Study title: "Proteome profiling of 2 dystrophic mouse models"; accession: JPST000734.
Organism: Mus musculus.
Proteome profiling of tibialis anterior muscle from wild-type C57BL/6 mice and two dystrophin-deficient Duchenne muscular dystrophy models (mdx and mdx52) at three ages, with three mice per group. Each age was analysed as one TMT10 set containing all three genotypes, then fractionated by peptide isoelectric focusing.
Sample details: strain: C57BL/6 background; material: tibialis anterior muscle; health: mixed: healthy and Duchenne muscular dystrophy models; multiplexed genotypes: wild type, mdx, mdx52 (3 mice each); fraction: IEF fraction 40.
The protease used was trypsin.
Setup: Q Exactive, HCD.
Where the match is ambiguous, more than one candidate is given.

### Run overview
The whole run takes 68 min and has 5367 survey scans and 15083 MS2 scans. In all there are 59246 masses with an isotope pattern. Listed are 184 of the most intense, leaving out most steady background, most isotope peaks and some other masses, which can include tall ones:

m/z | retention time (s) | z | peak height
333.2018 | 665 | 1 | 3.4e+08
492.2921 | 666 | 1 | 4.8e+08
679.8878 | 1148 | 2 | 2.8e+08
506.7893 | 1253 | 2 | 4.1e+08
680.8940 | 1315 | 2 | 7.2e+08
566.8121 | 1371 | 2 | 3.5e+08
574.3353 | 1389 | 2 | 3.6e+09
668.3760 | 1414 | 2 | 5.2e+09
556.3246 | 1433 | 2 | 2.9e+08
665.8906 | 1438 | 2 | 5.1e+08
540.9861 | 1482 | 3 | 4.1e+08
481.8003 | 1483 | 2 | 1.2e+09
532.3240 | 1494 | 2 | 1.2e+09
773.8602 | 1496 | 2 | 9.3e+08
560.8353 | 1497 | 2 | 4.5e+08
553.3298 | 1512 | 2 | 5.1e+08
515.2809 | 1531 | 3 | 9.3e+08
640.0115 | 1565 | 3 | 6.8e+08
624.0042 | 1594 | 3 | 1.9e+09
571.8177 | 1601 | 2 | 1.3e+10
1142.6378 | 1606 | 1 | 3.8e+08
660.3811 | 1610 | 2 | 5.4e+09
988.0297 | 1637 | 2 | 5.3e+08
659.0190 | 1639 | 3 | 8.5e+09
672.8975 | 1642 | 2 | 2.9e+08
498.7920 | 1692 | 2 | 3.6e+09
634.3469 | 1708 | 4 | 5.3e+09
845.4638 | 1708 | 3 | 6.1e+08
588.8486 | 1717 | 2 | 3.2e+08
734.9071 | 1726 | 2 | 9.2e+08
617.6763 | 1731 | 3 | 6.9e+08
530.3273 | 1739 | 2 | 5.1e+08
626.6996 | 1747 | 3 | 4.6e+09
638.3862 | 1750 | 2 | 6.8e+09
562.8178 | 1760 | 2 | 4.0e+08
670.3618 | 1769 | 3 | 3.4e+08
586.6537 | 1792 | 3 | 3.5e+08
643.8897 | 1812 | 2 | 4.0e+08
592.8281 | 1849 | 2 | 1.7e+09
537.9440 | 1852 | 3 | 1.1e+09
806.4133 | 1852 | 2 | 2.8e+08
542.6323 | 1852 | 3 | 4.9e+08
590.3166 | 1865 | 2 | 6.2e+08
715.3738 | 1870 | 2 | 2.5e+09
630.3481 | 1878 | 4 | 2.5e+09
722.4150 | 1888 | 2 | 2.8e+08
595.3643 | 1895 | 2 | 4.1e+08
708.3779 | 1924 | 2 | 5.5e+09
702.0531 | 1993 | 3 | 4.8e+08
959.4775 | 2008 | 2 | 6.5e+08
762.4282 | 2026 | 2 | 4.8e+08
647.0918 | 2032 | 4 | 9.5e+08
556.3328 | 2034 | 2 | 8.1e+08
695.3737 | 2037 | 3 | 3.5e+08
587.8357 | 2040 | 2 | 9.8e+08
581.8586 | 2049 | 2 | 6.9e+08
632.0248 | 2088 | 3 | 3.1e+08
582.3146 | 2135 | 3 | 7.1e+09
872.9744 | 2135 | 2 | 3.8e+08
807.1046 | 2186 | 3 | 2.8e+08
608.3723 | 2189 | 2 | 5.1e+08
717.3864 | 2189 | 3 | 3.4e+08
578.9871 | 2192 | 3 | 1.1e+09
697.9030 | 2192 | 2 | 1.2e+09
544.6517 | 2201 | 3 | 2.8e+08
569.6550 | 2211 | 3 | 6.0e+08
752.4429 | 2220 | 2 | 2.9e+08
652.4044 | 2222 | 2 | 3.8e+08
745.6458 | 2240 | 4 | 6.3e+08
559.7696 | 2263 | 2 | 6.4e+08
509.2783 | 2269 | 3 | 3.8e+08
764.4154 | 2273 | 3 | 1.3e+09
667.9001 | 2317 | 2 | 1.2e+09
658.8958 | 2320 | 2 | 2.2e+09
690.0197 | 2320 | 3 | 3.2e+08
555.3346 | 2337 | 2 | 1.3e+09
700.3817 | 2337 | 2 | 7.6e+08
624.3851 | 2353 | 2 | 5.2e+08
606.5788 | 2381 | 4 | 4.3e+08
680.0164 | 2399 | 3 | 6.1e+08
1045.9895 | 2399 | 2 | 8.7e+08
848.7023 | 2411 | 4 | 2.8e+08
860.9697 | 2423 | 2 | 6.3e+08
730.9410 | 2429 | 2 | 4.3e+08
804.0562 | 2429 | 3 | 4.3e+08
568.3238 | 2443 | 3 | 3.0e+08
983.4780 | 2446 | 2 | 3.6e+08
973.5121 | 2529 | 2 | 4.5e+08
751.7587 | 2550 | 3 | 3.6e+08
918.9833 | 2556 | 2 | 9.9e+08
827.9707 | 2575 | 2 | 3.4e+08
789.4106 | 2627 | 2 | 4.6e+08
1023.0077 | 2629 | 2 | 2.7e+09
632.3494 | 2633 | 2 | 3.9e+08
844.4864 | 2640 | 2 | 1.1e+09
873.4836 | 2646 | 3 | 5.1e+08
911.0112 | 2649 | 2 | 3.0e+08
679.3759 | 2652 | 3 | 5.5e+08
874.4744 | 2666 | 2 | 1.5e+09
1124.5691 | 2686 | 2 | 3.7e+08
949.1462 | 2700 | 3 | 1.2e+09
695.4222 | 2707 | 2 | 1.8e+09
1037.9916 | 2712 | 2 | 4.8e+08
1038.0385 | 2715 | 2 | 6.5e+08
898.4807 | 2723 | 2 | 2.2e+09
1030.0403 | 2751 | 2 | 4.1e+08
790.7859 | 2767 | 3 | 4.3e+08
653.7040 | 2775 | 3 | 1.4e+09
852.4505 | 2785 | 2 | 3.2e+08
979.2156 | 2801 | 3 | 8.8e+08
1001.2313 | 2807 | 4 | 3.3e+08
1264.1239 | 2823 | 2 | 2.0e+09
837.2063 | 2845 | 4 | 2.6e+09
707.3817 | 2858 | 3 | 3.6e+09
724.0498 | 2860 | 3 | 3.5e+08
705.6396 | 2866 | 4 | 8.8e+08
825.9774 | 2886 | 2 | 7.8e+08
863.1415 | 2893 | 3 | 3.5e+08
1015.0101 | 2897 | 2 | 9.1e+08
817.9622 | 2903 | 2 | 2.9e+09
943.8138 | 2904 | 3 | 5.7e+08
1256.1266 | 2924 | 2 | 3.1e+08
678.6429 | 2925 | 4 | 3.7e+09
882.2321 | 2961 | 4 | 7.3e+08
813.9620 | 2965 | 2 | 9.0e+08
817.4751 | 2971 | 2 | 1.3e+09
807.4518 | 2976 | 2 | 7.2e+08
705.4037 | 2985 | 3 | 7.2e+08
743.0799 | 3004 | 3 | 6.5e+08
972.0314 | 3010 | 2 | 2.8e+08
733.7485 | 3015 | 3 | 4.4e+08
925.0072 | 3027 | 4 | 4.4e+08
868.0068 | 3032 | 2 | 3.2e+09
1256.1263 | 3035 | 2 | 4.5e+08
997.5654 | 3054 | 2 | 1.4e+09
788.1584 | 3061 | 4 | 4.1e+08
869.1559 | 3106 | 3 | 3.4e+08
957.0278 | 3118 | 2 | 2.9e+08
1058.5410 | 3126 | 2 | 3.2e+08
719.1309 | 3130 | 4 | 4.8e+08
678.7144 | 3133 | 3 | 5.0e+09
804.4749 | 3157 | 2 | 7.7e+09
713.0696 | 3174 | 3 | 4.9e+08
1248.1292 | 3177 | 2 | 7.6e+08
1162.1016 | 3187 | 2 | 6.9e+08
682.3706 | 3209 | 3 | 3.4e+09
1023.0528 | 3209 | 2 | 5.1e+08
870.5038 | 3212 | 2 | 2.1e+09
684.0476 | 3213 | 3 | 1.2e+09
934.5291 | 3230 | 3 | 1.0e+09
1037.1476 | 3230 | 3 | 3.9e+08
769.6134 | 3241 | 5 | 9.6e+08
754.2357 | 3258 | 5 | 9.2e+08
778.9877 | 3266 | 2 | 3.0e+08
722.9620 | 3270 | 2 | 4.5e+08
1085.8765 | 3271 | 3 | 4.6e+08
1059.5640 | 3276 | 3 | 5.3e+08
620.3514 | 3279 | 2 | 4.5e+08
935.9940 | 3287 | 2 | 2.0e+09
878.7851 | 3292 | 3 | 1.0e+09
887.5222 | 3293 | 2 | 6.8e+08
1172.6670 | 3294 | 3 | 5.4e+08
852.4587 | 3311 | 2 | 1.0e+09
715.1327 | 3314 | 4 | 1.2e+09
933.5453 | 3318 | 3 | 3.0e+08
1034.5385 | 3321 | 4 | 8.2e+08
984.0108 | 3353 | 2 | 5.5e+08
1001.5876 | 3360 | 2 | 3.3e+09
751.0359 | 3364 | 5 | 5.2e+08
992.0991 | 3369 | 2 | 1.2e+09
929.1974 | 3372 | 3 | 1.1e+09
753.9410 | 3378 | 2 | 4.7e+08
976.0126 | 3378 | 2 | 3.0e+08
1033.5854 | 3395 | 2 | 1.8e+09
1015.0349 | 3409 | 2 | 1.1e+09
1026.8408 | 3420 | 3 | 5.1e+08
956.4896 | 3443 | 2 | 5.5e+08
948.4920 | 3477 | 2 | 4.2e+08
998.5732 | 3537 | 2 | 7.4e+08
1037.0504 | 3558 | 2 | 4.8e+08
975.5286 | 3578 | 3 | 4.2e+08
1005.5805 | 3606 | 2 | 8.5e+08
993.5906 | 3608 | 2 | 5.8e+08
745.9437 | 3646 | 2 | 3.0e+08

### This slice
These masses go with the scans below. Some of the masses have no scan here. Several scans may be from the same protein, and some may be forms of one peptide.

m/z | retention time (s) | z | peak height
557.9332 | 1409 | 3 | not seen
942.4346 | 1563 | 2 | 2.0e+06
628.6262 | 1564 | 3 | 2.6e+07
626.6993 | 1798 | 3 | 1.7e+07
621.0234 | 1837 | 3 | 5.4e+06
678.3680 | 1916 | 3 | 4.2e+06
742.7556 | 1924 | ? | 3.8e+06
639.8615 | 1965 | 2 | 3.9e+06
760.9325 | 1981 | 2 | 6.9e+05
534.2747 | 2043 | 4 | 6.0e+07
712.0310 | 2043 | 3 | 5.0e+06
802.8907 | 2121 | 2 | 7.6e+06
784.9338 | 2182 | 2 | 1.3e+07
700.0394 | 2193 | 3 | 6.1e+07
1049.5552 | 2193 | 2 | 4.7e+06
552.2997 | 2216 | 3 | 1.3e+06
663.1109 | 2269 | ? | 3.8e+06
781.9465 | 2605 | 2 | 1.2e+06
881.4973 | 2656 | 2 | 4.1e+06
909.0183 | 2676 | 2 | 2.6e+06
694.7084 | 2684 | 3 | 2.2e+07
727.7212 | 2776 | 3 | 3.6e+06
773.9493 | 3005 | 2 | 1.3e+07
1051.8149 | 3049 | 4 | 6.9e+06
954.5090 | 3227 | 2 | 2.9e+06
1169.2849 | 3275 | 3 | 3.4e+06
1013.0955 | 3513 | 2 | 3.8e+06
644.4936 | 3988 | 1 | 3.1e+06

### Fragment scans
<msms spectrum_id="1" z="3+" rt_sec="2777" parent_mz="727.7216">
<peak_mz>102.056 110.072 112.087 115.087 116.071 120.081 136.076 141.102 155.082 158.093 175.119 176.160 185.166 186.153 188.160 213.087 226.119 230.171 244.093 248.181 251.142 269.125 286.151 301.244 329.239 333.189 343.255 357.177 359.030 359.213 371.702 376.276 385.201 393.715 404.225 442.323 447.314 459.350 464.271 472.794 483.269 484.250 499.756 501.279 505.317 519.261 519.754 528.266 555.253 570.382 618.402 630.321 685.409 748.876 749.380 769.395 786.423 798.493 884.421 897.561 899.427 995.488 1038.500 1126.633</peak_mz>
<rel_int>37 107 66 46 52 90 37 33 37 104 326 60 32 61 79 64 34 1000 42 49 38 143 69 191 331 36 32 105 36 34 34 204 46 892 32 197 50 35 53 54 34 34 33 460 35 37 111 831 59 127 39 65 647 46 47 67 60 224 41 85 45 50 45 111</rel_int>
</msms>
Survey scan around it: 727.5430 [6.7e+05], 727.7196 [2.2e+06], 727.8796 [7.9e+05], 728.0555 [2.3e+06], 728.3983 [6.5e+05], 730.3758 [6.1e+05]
Fragment assignments: no ion series assigned
Proposed peptide: unassigned

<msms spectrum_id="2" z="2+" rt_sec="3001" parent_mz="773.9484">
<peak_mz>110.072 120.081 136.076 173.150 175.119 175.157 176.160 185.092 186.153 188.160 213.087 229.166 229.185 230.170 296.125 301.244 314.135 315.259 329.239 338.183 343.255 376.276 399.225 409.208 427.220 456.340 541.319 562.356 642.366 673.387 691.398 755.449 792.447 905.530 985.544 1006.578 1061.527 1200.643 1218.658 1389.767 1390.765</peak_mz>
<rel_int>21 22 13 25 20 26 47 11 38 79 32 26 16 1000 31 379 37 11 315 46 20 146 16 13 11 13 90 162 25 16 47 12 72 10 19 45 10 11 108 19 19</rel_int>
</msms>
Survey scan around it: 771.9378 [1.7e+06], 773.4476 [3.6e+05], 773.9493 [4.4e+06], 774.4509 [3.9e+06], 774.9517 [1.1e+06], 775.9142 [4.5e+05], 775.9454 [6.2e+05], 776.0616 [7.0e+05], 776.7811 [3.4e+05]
Fragment assignments:
ion	m/z
cleaved tag	230.170
a1	301.244
b1	329.239
y2	562.356
y1	376.276
y8	1218.658
b3	541.319
y4	792.447
y3	691.398
y6	1006.578
int. PDT	314.135
int. PD	213.087
int. PDT-H2O	296.125
b4	642.366
b7	985.544
y3-H2O	673.387
b5	755.449
y8-H2O	1200.643
int. PDTI	427.220
int. PD-CO	185.092
y5	905.530
Proposed peptide: (tmt)-VPDTITEWK(tmt) (0.99)

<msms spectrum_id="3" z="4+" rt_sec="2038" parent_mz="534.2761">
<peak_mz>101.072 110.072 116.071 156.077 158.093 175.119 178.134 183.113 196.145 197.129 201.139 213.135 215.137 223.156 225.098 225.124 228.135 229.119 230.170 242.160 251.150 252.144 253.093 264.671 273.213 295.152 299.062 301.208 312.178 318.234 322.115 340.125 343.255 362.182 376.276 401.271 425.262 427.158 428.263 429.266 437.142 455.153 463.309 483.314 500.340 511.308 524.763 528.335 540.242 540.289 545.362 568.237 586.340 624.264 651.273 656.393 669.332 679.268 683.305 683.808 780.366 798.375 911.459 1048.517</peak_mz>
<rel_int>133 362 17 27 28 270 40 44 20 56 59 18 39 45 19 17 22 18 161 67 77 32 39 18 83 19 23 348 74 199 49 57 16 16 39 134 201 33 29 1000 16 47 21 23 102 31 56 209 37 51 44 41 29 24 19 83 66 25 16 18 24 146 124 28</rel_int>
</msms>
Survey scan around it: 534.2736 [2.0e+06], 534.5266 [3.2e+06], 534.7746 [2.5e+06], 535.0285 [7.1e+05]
Fragment assignments:
ion	m/z
b2	429.266
imm. H	110.072
b1	301.208
y1	175.119
b3	528.335
y3	425.262
cleaved tag	230.170
y6	798.375
a2	401.271
imm. Q	101.072
y7	911.459
a3	500.340
a1	273.213
b4	656.393
int. HL	251.150
y2	312.178
y5	669.332
int. SDH	340.125
y8^2	524.763
y4	540.289
int. SDH-H2O	322.115
int. DSDH	455.153
int. HL-CO	223.156
int. DH	253.093
b3-NH3	511.308
y1-NH3	158.093
y8	1048.517
y6-H2O	780.366
int. QV	228.135
y2-NH3	295.152
int. DH-CO	225.098
int. LD	229.119
y11^2+i	683.808
y3^2	213.135
y11^2	683.305
Proposed peptide: (tmt)-AQVQLDSDHLEEDIHR (0.99)

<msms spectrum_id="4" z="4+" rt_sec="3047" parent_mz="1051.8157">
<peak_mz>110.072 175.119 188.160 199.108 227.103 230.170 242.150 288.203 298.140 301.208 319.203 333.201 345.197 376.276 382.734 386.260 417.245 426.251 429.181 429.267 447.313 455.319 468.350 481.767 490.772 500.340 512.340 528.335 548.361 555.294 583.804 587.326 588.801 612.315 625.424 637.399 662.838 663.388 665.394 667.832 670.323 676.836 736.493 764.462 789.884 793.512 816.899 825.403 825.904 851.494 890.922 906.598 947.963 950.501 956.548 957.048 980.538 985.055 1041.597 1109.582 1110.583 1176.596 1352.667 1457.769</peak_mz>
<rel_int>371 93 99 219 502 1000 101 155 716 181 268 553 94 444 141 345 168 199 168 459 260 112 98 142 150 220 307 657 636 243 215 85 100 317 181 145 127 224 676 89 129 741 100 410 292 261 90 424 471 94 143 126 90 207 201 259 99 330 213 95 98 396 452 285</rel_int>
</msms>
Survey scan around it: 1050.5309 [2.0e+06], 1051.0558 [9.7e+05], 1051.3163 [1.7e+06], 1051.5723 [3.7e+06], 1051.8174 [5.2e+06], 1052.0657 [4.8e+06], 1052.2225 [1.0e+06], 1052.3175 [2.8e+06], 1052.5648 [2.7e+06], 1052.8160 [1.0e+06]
Fragment assignments:
ion	m/z
cleaved tag	230.170
b11^2	676.836
int. PEA	298.140
b4	665.394
b3	528.335
y3	548.361
b4^2	333.201
int. EP	227.103
b14^2+i	825.904
b2	429.267
b11	1352.667
y1	376.276
b14^2	825.403
b5	764.462
y9	1176.596
imm. H	110.072
y15^2	985.055
b10^2	612.315
int. GPK(tmt)	512.340
b13^2	789.884
y12	1457.769
y2	447.313
y14^2+i	957.048
b8^2	555.294
y4	663.388
a3	500.340
int. EP-CO	199.108
b9^2	583.804
y16^2	1041.597
y7	950.501
y14^2	956.548
b6^2	426.251
b1	301.208
int. LGPK(tmt)	625.424
int. PEAM	429.181
b6-H2O^2	417.245
b7^2	490.772
a4	637.399
b15^2	890.922
b7-H2O^2	481.767
b5^2	382.734
int. PEAMLQ	670.323
int. PK(tmt)	455.319
int. LQ	242.150
int. PK(tmt)PAL	736.493
y9^2	588.801
b7	980.538
b8+i	1110.583
b8	1109.582
b6	851.494
b11-H2O^2	667.832
Proposed peptide: (tmt)-AQVHVSEEGGEPEAMLQVLGPK(tmt)PALPEGTEDTAK(tmt) picked at isotope +2 (0.98)

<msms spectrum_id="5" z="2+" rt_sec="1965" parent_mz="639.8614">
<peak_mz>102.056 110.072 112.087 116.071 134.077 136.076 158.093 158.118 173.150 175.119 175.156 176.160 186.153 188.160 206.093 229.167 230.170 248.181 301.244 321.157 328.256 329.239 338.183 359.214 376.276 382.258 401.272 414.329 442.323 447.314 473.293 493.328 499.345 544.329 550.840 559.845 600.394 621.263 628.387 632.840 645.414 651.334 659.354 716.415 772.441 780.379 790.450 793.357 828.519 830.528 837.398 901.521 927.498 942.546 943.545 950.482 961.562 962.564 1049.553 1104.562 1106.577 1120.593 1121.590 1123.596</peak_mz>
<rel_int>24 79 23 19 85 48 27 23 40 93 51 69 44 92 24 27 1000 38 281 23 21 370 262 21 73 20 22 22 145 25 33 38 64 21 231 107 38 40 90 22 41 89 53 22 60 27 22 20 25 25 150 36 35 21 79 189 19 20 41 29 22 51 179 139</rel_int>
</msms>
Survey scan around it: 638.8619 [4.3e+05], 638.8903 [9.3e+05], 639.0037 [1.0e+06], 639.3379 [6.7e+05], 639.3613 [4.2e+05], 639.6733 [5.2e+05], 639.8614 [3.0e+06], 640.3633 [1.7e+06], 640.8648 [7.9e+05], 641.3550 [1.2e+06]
Fragment assignments:
ion	m/z
cleaved tag	230.170
b1	329.239
a1	301.244
b6^2	550.840
y6	950.482
y5	837.398
b2	442.323
b4	628.387
y3	651.334
b3	499.345
int. GEK(tmt)D	659.354
b5^2	493.328
a4	600.394
y4	780.379
imm. E	102.056
a2	414.329
int. GEK(tmt)	544.329
Proposed peptide: (tmt)-VLGEK(tmt)DC(cam) (0.98)

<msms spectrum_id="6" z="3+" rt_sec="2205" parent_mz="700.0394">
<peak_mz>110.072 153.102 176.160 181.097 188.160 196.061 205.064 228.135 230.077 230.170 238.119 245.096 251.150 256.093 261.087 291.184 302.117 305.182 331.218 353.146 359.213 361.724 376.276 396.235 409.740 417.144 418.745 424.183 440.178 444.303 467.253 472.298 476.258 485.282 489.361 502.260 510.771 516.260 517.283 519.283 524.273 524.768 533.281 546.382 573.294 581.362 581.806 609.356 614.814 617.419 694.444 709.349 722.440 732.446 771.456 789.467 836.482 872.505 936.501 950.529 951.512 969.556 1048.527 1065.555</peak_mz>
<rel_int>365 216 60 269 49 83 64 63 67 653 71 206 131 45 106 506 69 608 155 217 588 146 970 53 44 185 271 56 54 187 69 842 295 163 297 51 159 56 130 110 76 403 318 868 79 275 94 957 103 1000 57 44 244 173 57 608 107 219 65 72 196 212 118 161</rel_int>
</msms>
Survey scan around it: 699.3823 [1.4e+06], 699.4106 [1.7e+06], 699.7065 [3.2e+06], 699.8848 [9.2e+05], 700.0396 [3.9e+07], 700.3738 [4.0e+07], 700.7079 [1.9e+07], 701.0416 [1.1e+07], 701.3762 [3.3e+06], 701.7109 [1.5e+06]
Fragment assignments:
ion	m/z
y4	617.419
y1	376.276
b3	609.356
y3	546.382
b2	472.298
cleaved tag	230.170
b3^2	305.182
y6	789.467
b1	359.213
b7-NH3^2	524.768
imm. H	110.072
b7^2	533.281
y2	489.361
b6^2	476.258
a3	581.362
b5^2	418.745
b4	722.440
y7-CH4SO	872.505
y8-CH4SO	969.556
int. PM(ox)	245.096
b6	951.512
a2	444.303
int. PM(ox)GD	417.144
y5	732.446
y8-CH4SO^2	485.282
b7	1065.555
a1	331.218
b4^2	361.724
int. LH	251.150
y8^2	517.283
b7-NH3	1048.527
b5	836.482
b8^2	581.806
b8-NH3^2	573.294
b7-H2O^2	524.273
int. PM(ox)G	302.117
b6-H2O^2	467.253
int. ND	230.077
y7	936.501
int. M(ox)G	205.064
int. LN	228.135
a4	694.444
y6-H2O	771.456
b5-H2O^2	409.740
Proposed peptide: (tmt)-ELHLNDNPM(ox)GDAGLK(tmt) (0.99)

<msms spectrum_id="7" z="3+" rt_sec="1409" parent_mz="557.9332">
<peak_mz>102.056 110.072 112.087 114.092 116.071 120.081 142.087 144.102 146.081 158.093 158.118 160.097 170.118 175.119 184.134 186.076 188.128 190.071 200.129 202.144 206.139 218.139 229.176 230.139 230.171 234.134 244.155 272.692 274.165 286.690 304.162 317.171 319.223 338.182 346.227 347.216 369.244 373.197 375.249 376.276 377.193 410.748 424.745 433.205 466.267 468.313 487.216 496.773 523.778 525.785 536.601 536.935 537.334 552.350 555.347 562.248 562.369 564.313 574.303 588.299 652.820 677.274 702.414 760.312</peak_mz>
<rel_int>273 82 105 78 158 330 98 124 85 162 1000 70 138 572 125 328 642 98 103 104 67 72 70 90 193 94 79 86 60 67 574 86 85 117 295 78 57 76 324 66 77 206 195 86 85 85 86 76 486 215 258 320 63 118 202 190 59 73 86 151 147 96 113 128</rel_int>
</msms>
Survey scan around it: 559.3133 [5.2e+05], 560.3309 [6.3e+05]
Fragment assignments:
ion	m/z
y2	304.162
y1	175.119
imm. F	120.081
p-CH4SO^3+i	536.935
imm. E	102.056
p-CH4SO^3	536.601
b3-NH3	555.347
b5^2	424.745
cleaved tag	230.171
y4	562.248
y1-NH3	158.093
y6-CH4SO	760.312
b4-NH3	702.414
imm. R-NH3	112.087
y5	677.274
y3	433.205
b2-NH3	468.313
b3^2	286.690
Proposed peptide: (tmt)-RVSFEM(ox)DEEER (0.99)

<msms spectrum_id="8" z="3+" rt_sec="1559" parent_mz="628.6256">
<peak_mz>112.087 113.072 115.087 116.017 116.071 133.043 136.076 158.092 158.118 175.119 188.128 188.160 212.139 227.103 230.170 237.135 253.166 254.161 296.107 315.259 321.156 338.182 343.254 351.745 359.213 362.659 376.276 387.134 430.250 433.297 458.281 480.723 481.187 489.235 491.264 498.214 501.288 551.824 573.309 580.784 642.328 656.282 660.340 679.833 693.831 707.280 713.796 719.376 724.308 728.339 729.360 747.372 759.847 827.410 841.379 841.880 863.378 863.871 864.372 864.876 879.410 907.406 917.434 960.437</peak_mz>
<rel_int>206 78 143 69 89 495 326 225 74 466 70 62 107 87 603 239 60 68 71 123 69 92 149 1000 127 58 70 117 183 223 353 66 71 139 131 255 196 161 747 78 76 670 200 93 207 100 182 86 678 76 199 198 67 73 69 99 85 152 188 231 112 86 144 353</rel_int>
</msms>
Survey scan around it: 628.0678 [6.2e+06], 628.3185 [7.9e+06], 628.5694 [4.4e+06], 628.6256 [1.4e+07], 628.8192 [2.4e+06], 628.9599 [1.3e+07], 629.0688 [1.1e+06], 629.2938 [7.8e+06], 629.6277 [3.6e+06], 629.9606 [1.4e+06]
Fragment assignments:
ion	m/z
b3	573.309
y5	724.308
y10^2	656.282
cleaved tag	230.170
imm. C(cam)	133.043
y1	175.119
b2	458.281
y7-NH3	960.437
imm. Y	136.076
y3	498.214
y1-NH3	158.092
b10^2	693.831
imm. R-NH3	112.087
b4	660.340
b5-H2O	729.360
b5	747.372
y11^2	713.796
b1	343.254
y7^2	489.235
a1	315.259
int. PEC(cam)	387.134
a6	879.410
y5-NH3	707.280
y2	338.182
int. PE	227.103
a5	719.376
b6	907.406
y6-NH3	863.378
b8^2	580.784
b4-H2O	642.328
y3-NH3	481.187
y2-NH3	321.156
int. PR	254.161
y7-NH3^2	480.723
y5^2	362.659
Proposed peptide: (tmt)-LDDSSC(cam)PRPEC(cam)YR (0.99)

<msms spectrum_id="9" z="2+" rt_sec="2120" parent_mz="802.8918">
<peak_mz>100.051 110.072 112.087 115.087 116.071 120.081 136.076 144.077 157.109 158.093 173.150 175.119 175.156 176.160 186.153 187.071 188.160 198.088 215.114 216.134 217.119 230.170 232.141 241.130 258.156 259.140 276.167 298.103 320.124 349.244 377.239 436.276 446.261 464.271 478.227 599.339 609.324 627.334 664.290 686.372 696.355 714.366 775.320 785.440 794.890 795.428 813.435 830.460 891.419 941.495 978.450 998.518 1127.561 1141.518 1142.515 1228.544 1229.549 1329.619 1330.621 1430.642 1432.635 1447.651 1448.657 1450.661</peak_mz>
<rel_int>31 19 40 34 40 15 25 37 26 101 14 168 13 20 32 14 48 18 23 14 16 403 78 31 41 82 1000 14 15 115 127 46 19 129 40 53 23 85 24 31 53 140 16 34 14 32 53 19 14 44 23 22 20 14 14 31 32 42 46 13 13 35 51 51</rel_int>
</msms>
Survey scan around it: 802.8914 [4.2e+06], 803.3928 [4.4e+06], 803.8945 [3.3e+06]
Fragment assignments:
ion	m/z
y2	276.167
cleaved tag	230.170
y1	175.119
b4	714.366
b2	464.271
b1	377.239
a1	349.244
y1-NH3	158.093
b3	627.334
y2-NH3	259.140
a3	599.339
b5	813.435
b4-H2O	696.355
b10+i	1330.621
a2	436.276
b6	941.495
b10	1329.619
y2-H2O	258.156
y4	478.227
imm. R-NH3	112.087
a5	785.440
b5-H2O	795.428
y11+i	1229.549
a4	686.372
y11	1228.544
y1-H2O	157.109
imm. Y	136.076
y6	664.290
y9	978.450
b3-H2O	609.324
b7	998.518
b8	1127.561
b2-H2O	446.261
y7-NH3	775.320
imm. F	120.081
y8	891.419
int. GE	187.071
y10+i	1142.515
y10	1141.518
Proposed peptide: (tmt)-FSYSVQGESDTR (0.99)

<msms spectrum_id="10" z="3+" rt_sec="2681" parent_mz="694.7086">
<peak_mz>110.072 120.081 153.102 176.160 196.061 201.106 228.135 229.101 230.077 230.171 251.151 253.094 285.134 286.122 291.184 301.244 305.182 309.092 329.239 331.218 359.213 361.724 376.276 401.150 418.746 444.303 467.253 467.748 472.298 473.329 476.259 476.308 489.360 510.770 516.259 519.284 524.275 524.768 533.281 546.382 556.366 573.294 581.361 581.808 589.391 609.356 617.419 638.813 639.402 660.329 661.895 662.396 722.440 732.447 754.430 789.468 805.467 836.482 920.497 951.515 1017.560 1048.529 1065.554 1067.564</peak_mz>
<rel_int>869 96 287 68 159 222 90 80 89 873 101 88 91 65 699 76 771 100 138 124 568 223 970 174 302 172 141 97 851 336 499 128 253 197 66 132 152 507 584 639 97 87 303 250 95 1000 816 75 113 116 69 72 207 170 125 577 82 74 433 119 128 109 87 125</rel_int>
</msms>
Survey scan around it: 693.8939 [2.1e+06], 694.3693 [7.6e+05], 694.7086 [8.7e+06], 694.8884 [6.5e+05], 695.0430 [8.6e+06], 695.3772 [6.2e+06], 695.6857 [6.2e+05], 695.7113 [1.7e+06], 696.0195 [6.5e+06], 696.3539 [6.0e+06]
Relative to scan 6, the neutral mass is about 15.99 Da lighter. Shared peaks include that scan's b7^2, b8^2, y1, y2, y3, y4, y5 and y6.
Fragment assignments:
ion	m/z
b3	609.356
y1	376.276
cleaved tag	230.171
imm. H	110.072
b2	472.298
y4	617.419
b3^2	305.182
y3	546.382
b7^2	533.281
y6	789.468
b1	359.213
b7-NH3^2	524.768
b6^2	476.259
a3	581.361
b5^2	418.746
y2	489.360
b8^2	581.808
b4^2	361.724
int. PM-CO	201.106
b4	722.440
int. PMGD	401.150
a2	444.303
y5	732.447
b7-H2O^2	524.275
b6-H2O^2	467.253
y8	1017.560
a1	331.218
b6	951.515
b7-NH3	1048.529
int. LH	251.151
b6-NH3^2	467.748
int. LN	228.135
int. ND	230.077
b8-NH3^2	573.294
b7	1065.554
int. PM	229.101
b9-NH3^2	638.813
b5	836.482
int. PMG	286.122
Proposed peptide: (tmt)-ELHLNDNPMGDAGLK(tmt) (0.99)

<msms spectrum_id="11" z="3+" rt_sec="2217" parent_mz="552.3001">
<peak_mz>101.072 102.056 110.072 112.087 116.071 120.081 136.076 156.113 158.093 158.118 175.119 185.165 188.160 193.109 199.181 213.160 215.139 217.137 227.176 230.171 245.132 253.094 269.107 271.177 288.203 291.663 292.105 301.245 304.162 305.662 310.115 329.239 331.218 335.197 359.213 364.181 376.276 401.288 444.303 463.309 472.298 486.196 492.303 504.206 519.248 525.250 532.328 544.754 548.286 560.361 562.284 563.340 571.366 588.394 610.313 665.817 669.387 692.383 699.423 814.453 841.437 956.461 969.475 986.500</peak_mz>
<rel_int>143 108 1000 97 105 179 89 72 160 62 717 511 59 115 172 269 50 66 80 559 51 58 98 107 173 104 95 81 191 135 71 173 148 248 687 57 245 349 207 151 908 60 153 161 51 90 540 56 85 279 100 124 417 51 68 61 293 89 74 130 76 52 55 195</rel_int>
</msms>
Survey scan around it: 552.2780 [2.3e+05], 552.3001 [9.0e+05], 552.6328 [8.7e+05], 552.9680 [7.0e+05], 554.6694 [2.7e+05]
Fragment assignments:
ion	m/z
imm. H	110.072
b2	472.298
y1	175.119
b1	359.213
cleaved tag	230.171
y4	532.328
int. IV-CO	185.165
b3	571.366
y3	401.288
y5	669.387
int. IV	213.160
y5^2	335.197
a2	444.303
b7	986.500
y2	288.203
int. II-CO	199.181
y1-NH3	158.093
a1	331.218
imm. Q	101.072
b5	814.453
imm. E	102.056
y2-NH3	271.177
b8^2	562.284
int. HM	269.107
imm. R-NH3	112.087
int. II	227.176
y7	841.437
b4	699.423
int. GDH	310.115
int. MI-CO	217.137
int. DH	253.094
b7-NH3	969.475
y8	956.461
int. MI	245.132
Proposed peptide: (tmt)-EIVQDGDHMIIR (0.99)

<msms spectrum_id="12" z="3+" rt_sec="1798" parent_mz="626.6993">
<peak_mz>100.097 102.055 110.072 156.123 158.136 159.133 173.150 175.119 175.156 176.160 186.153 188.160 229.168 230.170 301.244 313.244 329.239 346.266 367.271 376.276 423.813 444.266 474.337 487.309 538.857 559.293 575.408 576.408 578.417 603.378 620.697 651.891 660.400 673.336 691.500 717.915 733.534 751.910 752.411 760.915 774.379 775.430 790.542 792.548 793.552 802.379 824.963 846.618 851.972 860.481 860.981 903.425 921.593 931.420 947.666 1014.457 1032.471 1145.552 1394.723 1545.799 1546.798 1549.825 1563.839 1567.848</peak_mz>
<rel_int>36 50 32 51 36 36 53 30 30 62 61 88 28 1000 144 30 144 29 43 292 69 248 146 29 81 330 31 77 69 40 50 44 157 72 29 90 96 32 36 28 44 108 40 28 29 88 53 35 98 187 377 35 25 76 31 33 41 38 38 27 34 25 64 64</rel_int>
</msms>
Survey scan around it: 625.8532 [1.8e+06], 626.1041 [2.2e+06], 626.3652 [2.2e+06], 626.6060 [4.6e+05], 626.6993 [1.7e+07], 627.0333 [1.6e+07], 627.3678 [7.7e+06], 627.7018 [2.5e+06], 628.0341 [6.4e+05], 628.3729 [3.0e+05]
Fragment assignments:
ion	m/z
cleaved tag	230.170
b3	559.293
y1	376.276
b2	444.266
y7^2	660.400
y4^2	474.337
b1	329.239
a1	301.244
y9^2	775.430
y2	733.534
y8^2	717.915
b5	802.379
y5^2	538.857
b6	931.420
b4	673.336
y3^2	423.813
imm. E	102.055
p-H2O^3	620.697
y7-NH3^2	651.891
a5	774.379
y2^2	367.271
b7	1032.471
y6^2	603.378
b8	1145.552
b9^2+i	752.411
y3	846.618
a6	903.425
b7-H2O	1014.457
b9^2	751.910
y4	947.666
Proposed peptide: (tmt)-VDDNEETIK(tmt)K(tmt) (0.99)

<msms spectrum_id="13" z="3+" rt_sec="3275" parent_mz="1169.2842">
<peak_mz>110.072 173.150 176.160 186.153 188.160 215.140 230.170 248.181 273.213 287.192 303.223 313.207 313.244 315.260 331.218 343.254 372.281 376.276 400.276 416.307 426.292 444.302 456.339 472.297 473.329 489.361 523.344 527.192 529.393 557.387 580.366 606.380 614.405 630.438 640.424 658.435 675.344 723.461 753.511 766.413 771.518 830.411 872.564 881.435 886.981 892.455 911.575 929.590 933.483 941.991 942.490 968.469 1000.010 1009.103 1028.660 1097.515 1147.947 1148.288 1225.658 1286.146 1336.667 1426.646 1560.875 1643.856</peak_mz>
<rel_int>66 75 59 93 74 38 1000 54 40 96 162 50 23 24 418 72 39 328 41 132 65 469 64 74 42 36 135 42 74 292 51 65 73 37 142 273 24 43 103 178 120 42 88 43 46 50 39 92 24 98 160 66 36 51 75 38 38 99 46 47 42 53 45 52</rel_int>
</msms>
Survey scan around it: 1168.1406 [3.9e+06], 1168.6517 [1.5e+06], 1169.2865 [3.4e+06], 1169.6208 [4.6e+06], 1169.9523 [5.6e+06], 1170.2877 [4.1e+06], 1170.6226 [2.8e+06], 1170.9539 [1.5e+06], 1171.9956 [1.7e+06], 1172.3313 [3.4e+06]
Fragment assignments:
ion	m/z
cleaved tag	230.170
b2	444.302
b1	331.218
y1	376.276
b3	557.387
b4	658.435
y4-CH4SO	766.413
a1	303.223
b4-H2O	640.424
y2	523.344
a2	416.307
b5	771.518
b5-H2O	753.511
p-CH4SO^3+i	1148.288
b7	929.590
b6	872.564
b8	1028.660
a3	529.393
y6-CH4SO	968.469
b2-H2O	426.292
y3-CH4SO	606.380
y10-CH4SO	1426.646
y5-CH4SO	881.435
y4	830.411
b7-H2O	911.575
p-CH4SO^3	1147.947
y7-CH4SO	1097.515
int. LT	215.140
a4	630.438
Proposed peptide: (tmt)-TILTLTGVSSLEDVK(tmt)SNQESDC(cam)M(ox)FK(tmt) (0.90)

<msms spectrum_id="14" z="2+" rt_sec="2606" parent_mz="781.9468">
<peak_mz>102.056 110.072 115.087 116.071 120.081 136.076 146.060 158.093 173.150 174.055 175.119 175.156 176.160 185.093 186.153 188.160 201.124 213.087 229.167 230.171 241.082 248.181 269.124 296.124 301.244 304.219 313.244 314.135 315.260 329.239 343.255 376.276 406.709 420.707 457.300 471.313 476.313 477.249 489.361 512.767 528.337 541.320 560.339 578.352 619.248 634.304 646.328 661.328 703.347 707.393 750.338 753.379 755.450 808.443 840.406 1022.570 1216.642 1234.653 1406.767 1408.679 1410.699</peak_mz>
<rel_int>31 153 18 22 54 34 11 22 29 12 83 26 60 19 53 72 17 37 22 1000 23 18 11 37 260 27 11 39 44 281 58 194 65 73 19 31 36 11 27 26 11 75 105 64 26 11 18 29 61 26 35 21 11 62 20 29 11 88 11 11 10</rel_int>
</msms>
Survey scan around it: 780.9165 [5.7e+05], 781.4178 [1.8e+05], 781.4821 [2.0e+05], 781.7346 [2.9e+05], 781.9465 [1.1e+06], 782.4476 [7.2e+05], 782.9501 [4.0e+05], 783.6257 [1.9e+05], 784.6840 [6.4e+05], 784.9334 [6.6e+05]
Compared with scan 2, the neutral mass is about 16.00 Da heavier. The peaks in common include that scan's b1, b3, b5 and y1. Shifted by that mass: scan 2's y2 to 578.352, y3 to 707.393, y4 to 808.443, y6 to 1022.570, y8 to 1234.653.
Fragment assignments:
ion	m/z
cleaved tag	230.171
b1	329.239
a1	301.244
y1	376.276
y2-H2O	560.339
y8	1234.653
b3	541.320
y2	578.352
y4	808.443
int. PDT	314.135
int. PDT-H2O	296.124
imm. E	102.056
y6	1022.570
y3	707.393
y8-H2O	1216.642
b5	755.450
Proposed peptide: (tmt)-VPDTITEW(ox)K(tmt) (0.90)

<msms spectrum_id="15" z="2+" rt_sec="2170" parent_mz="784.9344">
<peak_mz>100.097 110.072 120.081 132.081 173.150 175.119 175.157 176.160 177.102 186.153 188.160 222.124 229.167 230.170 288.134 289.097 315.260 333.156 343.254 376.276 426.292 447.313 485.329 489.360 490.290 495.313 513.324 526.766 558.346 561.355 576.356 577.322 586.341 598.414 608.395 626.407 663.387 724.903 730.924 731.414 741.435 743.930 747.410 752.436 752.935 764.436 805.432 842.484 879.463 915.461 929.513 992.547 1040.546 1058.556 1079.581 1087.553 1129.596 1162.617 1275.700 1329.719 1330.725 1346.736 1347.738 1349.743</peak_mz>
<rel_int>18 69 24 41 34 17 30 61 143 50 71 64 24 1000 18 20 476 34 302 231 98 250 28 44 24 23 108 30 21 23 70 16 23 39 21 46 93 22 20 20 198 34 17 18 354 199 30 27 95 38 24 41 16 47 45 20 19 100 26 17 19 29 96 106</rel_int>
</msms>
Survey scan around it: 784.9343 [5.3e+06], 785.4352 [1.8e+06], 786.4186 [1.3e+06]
Fragment assignments:
ion	m/z
cleaved tag	230.170
a1	315.260
p-CH4SO^2	752.935
b1	343.254
y2	447.313
y1	376.276
y5	764.436
b5-CH4SO	741.435
b3-CH4SO	513.324
y9-CH4SO	1162.617
b2-CH4SO	426.292
y6	879.463
y4	663.387
y3	576.356
b8-CH4SO	1058.556
b4-CH4SO	626.407
y8	1079.581
y7	992.547
b5	805.432
b6-CH4SO	842.484
b2	490.290
b7-CH4SO	929.513
y3-H2O	558.346
b9-CH4SO	1129.596
y5-NH3	747.410
b3	577.322
Proposed peptide: (tmt)-IM(ox)SIDTSEAK(tmt) (0.99)

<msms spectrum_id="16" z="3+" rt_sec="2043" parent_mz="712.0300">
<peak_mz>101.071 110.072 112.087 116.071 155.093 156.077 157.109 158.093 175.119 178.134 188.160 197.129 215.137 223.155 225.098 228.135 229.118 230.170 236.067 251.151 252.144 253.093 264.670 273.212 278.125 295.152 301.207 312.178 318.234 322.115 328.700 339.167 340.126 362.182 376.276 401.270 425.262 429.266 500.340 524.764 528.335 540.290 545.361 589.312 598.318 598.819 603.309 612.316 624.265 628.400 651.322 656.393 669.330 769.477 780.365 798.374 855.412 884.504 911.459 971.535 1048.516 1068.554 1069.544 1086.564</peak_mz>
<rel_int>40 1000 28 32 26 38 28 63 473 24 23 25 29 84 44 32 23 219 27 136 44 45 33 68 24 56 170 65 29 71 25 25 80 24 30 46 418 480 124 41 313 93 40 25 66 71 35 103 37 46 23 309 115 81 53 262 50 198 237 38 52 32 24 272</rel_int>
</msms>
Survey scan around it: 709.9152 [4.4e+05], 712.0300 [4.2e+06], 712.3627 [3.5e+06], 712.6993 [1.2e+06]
Same neutral mass as scan 3, in a different charge state and at about the same time. Recurring here: scan 3's y2, y3, y4, y5, y6, y7, y8 and y8^2.
Fragment assignments:
ion	m/z
imm. H	110.072
b2	429.266
y1	175.119
y3	425.262
b3	528.335
b4	656.393
b8	1086.564
y6	798.374
y7	911.459
cleaved tag	230.170
b6	884.504
b1	301.207
int. HL	251.151
a3	500.340
y5	669.330
b9^2	612.316
y4	540.290
int. HL-CO	223.155
b5	769.477
int. SDH	340.126
int. SDH-H2O	322.115
a1	273.212
y2	312.178
y1-NH3	158.093
y2-NH3	295.152
y6-H2O	780.365
y8	1048.516
b13^2	855.412
a2	401.270
a4	628.400
int. DH	253.093
int. DH-CO	225.098
y8^2	524.764
imm. Q	101.071
b7	971.535
b9-H2O^2	603.309
int. QV	228.135
b8-H2O	1068.554
imm. R-NH3	112.087
y1-H2O	157.109
b8-NH3	1069.544
int. LD	229.118
y5-H2O	651.322
Proposed peptide: (tmt)-AQVQLDSDHLEEDIHR (0.99)

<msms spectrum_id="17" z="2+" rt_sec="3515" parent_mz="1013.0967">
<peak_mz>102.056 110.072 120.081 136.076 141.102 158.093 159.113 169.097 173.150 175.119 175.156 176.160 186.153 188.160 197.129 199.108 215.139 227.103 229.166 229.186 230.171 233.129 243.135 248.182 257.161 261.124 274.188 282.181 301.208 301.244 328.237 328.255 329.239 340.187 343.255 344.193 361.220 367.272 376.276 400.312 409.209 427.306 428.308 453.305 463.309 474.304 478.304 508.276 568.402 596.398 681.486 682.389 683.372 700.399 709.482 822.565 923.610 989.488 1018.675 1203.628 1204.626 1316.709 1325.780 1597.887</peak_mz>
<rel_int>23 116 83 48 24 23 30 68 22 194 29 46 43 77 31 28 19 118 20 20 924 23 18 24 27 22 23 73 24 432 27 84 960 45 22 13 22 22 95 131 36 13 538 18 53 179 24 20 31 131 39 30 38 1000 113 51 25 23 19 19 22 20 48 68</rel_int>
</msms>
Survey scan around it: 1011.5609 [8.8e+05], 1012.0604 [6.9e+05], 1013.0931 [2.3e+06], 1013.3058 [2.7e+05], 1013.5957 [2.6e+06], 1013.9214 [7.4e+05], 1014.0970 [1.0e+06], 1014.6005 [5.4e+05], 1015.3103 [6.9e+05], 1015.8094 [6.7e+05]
Fragment assignments:
ion	m/z
y6	700.399
b1	329.239
cleaved tag	230.171
b2	428.308
a1	301.244
y1	175.119
y4	474.304
b4	596.398
a2	400.312
int. PE	227.103
b5	709.482
int. PAL	282.181
y15	1597.887
int. PA	169.097
b6	822.565
b11	1325.780
int. PEI	340.187
a5	681.486
y6-NH3	683.372
a4	568.402
int. VP	197.129
y6-H2O	682.389
int. PE-CO	199.108
y2-NH3	257.161
b7	923.610
int. PA-CO	141.102
y9	989.488
y2	274.188
y1-NH3	158.093
imm. E	102.056
y11+i	1204.626
y3	361.220
y12	1316.709
int. IT	215.139
y11	1203.628
int. EI	243.135
y3-NH3	344.193
Proposed peptide: (tmt)-VVPALITLSSDPEISVR (0.99)

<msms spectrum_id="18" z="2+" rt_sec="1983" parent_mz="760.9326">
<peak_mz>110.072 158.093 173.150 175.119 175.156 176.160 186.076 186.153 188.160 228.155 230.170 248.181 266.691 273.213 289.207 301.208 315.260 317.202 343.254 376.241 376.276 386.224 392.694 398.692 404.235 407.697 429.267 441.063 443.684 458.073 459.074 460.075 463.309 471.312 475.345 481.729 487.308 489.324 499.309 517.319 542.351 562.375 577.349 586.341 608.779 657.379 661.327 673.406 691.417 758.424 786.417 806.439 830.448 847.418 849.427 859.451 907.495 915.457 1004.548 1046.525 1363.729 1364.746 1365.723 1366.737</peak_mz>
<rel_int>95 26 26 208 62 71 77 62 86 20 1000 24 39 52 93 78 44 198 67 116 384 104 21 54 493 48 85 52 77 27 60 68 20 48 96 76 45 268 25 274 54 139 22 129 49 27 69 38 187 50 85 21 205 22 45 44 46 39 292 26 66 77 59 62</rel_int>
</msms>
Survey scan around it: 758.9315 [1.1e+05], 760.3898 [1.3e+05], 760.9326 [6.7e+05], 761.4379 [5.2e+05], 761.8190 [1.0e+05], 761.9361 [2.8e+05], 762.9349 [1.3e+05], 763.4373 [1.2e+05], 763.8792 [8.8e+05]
Fragment assignments:
ion	m/z
cleaved tag	230.170
b2	404.235
y1	376.276
y7	1004.548
b3	517.319
a3	489.324
b6	830.448
b1	317.202
y4	691.417
y3	562.375
a2	376.241
b2-H2O	386.224
y2	475.345
a1	289.207
y6	907.495
y4-H2O	673.406
b8	1046.525
b3-H2O	499.309
y5	806.439
Proposed peptide: (tmt)-SSLPTDESVK(tmt) (0.99)

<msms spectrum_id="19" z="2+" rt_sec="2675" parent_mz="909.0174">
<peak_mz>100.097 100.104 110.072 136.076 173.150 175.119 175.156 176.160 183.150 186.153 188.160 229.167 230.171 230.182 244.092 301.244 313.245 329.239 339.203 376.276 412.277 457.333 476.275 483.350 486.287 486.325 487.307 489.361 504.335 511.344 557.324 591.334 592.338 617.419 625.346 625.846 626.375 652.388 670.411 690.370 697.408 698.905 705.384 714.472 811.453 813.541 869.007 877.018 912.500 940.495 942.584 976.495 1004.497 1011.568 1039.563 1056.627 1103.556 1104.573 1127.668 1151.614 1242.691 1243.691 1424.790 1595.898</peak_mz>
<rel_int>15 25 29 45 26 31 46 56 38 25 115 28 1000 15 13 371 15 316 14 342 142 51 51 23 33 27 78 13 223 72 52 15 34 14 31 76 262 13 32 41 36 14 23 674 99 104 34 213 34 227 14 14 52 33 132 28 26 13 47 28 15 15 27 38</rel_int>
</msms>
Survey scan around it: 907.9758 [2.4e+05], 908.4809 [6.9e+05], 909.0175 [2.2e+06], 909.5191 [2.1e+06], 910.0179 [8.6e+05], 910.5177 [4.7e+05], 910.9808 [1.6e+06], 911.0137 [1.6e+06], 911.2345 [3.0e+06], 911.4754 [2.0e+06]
Fragment assignments:
ion	m/z
cleaved tag	230.171
y4	714.472
a1	301.244
y1	376.276
b1	329.239
b4-CH4SO	626.375
b7-CH4SO	940.495
y2	504.335
p-CH4SO^2	877.018
b2-CH4SO	412.277
b8-CH4SO	1039.563
y5	813.541
b6-CH4SO	811.453
y2-NH3	487.307
b3-CH4SO	511.344
b7	1004.497
b2	476.275
y8	1127.668
b4	690.370
b5-CH4SO	697.408
y7	1056.627
y11-CH4SO	1424.790
y2-H2O	486.325
b8	1103.556
y9+i	1243.691
y9	1242.691
y6	942.584
int. PIQ	339.203
y3	617.419
a7	976.495
int. NE	244.092
Proposed peptide: (tmt)-VM(ox)VDANEVPIQK(tmt) (0.99)

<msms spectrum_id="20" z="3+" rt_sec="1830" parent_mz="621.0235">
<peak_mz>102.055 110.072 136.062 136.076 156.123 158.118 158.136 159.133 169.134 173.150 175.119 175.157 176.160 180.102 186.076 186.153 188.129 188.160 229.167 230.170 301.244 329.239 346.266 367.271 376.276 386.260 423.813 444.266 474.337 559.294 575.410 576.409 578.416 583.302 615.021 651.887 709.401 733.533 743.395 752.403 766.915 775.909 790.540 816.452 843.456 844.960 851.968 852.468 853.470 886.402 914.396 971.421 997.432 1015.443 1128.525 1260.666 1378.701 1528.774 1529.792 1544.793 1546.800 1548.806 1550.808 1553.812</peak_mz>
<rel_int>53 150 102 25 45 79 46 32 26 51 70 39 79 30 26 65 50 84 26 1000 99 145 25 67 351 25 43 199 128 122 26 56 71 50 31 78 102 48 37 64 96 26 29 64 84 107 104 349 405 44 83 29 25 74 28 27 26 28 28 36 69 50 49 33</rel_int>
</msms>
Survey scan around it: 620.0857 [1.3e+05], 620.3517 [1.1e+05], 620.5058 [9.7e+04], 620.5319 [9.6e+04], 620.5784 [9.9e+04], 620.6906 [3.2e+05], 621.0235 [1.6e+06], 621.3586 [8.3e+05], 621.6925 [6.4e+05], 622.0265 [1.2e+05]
Against scan 12, this peptide measures about 17.03 Da lighter. The peaks in common include scan 12's b1, b2, b3, y1, y2, y2^2, y3^2 and y4^2. Moved by the same mass, divided by the ion's charge: scan 12's b6 to 914.396, b7 to 1015.443, b8 to 1128.525, b9^2 to 743.395, y7^2 to 651.887.
Fragment assignments:
ion	m/z
cleaved tag	230.170
y1	376.276
b2	444.266
b1	329.239
y4^2	474.337
b3	559.294
y8^2	709.401
a1	301.244
y9^2	766.915
b6	914.396
y7^2	651.887
b7	1015.443
y2^2	367.271
imm. E	102.055
y2	733.533
a6	886.402
y3^2	423.813
b9^2	743.395
p-H2O^3	615.021
b8	1128.525
b7-H2O	997.432
Proposed peptide: (tmt)-VDDN(-nh3)EETIK(tmt)K(tmt) (0.70)

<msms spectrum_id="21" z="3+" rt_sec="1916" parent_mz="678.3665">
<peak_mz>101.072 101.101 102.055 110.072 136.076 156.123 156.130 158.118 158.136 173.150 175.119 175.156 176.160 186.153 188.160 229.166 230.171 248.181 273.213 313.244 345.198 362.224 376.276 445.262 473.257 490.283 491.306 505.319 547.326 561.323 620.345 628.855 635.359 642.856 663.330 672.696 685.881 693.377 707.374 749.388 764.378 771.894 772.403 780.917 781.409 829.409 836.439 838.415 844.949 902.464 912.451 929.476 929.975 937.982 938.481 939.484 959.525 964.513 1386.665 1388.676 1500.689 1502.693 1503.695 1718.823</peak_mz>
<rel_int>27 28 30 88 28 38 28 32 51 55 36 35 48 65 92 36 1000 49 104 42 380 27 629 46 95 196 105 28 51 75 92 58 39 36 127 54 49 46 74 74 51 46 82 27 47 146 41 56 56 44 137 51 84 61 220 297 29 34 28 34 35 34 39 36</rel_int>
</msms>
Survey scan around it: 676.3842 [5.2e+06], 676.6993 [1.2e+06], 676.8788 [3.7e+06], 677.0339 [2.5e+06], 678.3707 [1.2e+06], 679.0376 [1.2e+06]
Fragment assignments:
ion	m/z
cleaved tag	230.171
y1	376.276
b1	345.198
b9^2	829.409
y5	912.451
b3	663.330
y2	491.306
b2	473.257
y3	620.345
y8-NH3^2	772.403
b5^2	561.323
b7^2	707.374
y4	749.388
y9^2	844.949
p-NH3^3	672.696
b4	764.378
y7^2	685.881
b8^2	771.894
a2	445.262
y9-NH3^2	836.439
y6^2	635.359
b6^2	642.856
imm. E	102.055
imm. Y	136.076
y8^2	780.917
imm. Q	101.072
Proposed peptide: (tmt)-DQW(kyn)TK(tmt)YEEDK(tmt) (0.90)

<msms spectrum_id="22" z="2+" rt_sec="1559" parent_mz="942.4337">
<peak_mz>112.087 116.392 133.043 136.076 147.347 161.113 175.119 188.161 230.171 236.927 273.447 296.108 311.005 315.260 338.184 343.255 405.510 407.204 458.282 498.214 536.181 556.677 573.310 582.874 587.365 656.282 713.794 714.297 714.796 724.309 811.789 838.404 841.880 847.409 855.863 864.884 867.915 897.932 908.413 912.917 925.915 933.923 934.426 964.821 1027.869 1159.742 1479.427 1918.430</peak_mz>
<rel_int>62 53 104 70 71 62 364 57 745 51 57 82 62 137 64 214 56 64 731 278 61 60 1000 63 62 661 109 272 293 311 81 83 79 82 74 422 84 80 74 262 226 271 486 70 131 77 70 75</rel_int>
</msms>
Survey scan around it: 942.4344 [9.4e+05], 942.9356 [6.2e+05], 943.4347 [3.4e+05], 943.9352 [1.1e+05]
Same neutral mass as scan 8, in a different charge state and at about the same time. Recurring here: scan 8's b2, b3, y1, y2, y3, y5, y10^2 and y11^2.
Fragment assignments:
ion	m/z
b3	573.310
cleaved tag	230.171
b2	458.282
y10^2	656.282
p-NH3^2+i	934.426
y1	175.119
y5	724.309
y3	498.214
p-NH3^2	933.923
b1	343.255
a1	315.260
y11^2	713.794
imm. C(cam)	133.043
imm. Y	136.076
y2	338.184
imm. R-NH3	112.087
Proposed peptide: (tmt)-LDDSSC(cam)PRPEC(cam)YR (0.99)

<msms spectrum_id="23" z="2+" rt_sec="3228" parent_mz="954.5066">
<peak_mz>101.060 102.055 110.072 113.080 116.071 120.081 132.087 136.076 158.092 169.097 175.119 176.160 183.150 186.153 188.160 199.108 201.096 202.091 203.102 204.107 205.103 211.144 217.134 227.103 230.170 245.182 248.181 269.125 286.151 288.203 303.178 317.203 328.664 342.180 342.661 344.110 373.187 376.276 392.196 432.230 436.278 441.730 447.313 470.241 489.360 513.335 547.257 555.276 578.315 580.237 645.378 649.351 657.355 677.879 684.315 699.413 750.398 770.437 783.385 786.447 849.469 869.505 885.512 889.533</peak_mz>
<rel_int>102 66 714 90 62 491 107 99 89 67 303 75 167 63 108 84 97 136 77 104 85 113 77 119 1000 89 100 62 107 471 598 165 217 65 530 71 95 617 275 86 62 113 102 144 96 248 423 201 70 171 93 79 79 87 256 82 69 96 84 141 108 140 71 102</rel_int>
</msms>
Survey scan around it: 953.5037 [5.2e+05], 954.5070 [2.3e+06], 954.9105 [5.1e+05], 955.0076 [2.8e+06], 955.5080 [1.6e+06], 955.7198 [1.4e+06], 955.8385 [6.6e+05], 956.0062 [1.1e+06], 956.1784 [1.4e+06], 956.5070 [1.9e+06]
Fragment assignments:
ion	m/z
cleaved tag	230.170
y2	303.178
imm. F	120.081
y1	175.119
b1	317.203
b7	849.469
y2-NH3	286.151
y1-NH3	158.092
b5	649.351
b4	578.315
b6	750.398
imm. E	102.055
a2	436.278
Proposed peptide: (tmt)-SFGGATVLQALSEDQR (0.99)

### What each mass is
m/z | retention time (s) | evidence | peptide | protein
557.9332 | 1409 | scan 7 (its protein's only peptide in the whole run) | (tmt)-RVSFEM(ox)DEEER | Chchd6 (rests on one peptide)
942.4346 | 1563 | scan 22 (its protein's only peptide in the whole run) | (tmt)-LDDSSC(cam)PRPEC(cam)YR | Eif2s3y (rests on one peptide)
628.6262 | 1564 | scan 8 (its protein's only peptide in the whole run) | (tmt)-LDDSSC(cam)PRPEC(cam)YR | Eif2s3y (rests on one peptide)
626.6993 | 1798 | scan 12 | (tmt)-VDDNEETIK(tmt)K(tmt) | Ak1
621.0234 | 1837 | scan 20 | (tmt)-VDDN(-nh3)EETIK(tmt)K(tmt) (uncertain) | Ak1, if the peptide is right
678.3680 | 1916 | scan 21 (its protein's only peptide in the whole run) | (tmt)-DQW(kyn)TK(tmt)YEEDK(tmt) | Uqcrb (rests on one peptide)
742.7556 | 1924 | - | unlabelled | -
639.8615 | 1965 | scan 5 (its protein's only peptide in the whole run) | (tmt)-VLGEK(tmt)DC(cam) | Snx12 (rests on one peptide)
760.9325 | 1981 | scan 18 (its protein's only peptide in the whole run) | (tmt)-SSLPTDESVK(tmt) | Sel1l (rests on one peptide)
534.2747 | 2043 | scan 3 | (tmt)-AQVQLDSDHLEEDIHR | Nefm
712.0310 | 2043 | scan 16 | (tmt)-AQVQLDSDHLEEDIHR | Nefm
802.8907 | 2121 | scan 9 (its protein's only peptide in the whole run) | (tmt)-FSYSVQGESDTR | Bccip (rests on one peptide)
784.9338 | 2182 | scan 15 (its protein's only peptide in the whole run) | (tmt)-IM(ox)SIDTSEAK(tmt) | Xdh (rests on one peptide)
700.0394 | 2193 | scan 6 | (tmt)-ELHLNDNPM(ox)GDAGLK(tmt) | Rnh1
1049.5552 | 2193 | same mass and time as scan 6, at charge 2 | (tmt)-ELHLNDNPM(ox)GDAGLK(tmt) | Rnh1
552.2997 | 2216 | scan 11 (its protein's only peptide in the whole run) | (tmt)-EIVQDGDHMIIR | Rbp1 (rests on one peptide)
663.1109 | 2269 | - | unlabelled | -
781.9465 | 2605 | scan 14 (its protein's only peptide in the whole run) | (tmt)-VPDTITEW(ox)K(tmt) | Mug1 (or a close relative) (rests on one peptide)
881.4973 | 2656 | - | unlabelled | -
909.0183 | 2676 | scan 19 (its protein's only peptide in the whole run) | (tmt)-VM(ox)VDANEVPIQK(tmt) | Gatm (rests on one peptide)
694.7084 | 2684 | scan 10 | (tmt)-ELHLNDNPMGDAGLK(tmt) | Rnh1
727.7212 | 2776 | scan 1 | unlabelled | -
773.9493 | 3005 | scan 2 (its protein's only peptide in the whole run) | (tmt)-VPDTITEWK(tmt) | Mug1 (or a close relative) (rests on one peptide)
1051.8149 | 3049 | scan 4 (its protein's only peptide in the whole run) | (tmt)-AQVHVSEEGGEPEAMLQVLGPK(tmt)PALPEGTEDTAK(tmt) picked at isotope +2 | Gsn (rests on one peptide)
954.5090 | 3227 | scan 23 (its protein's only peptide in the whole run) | (tmt)-SFGGATVLQALSEDQR | Pla2g7 (rests on one peptide)
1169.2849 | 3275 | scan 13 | (tmt)-TILTLTGVSSLEDVK(tmt)SNQESDC(cam)M(ox)FK(tmt) | Pgp
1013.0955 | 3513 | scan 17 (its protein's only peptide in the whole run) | (tmt)-VVPALITLSSDPEISVR | Relch (rests on one peptide)
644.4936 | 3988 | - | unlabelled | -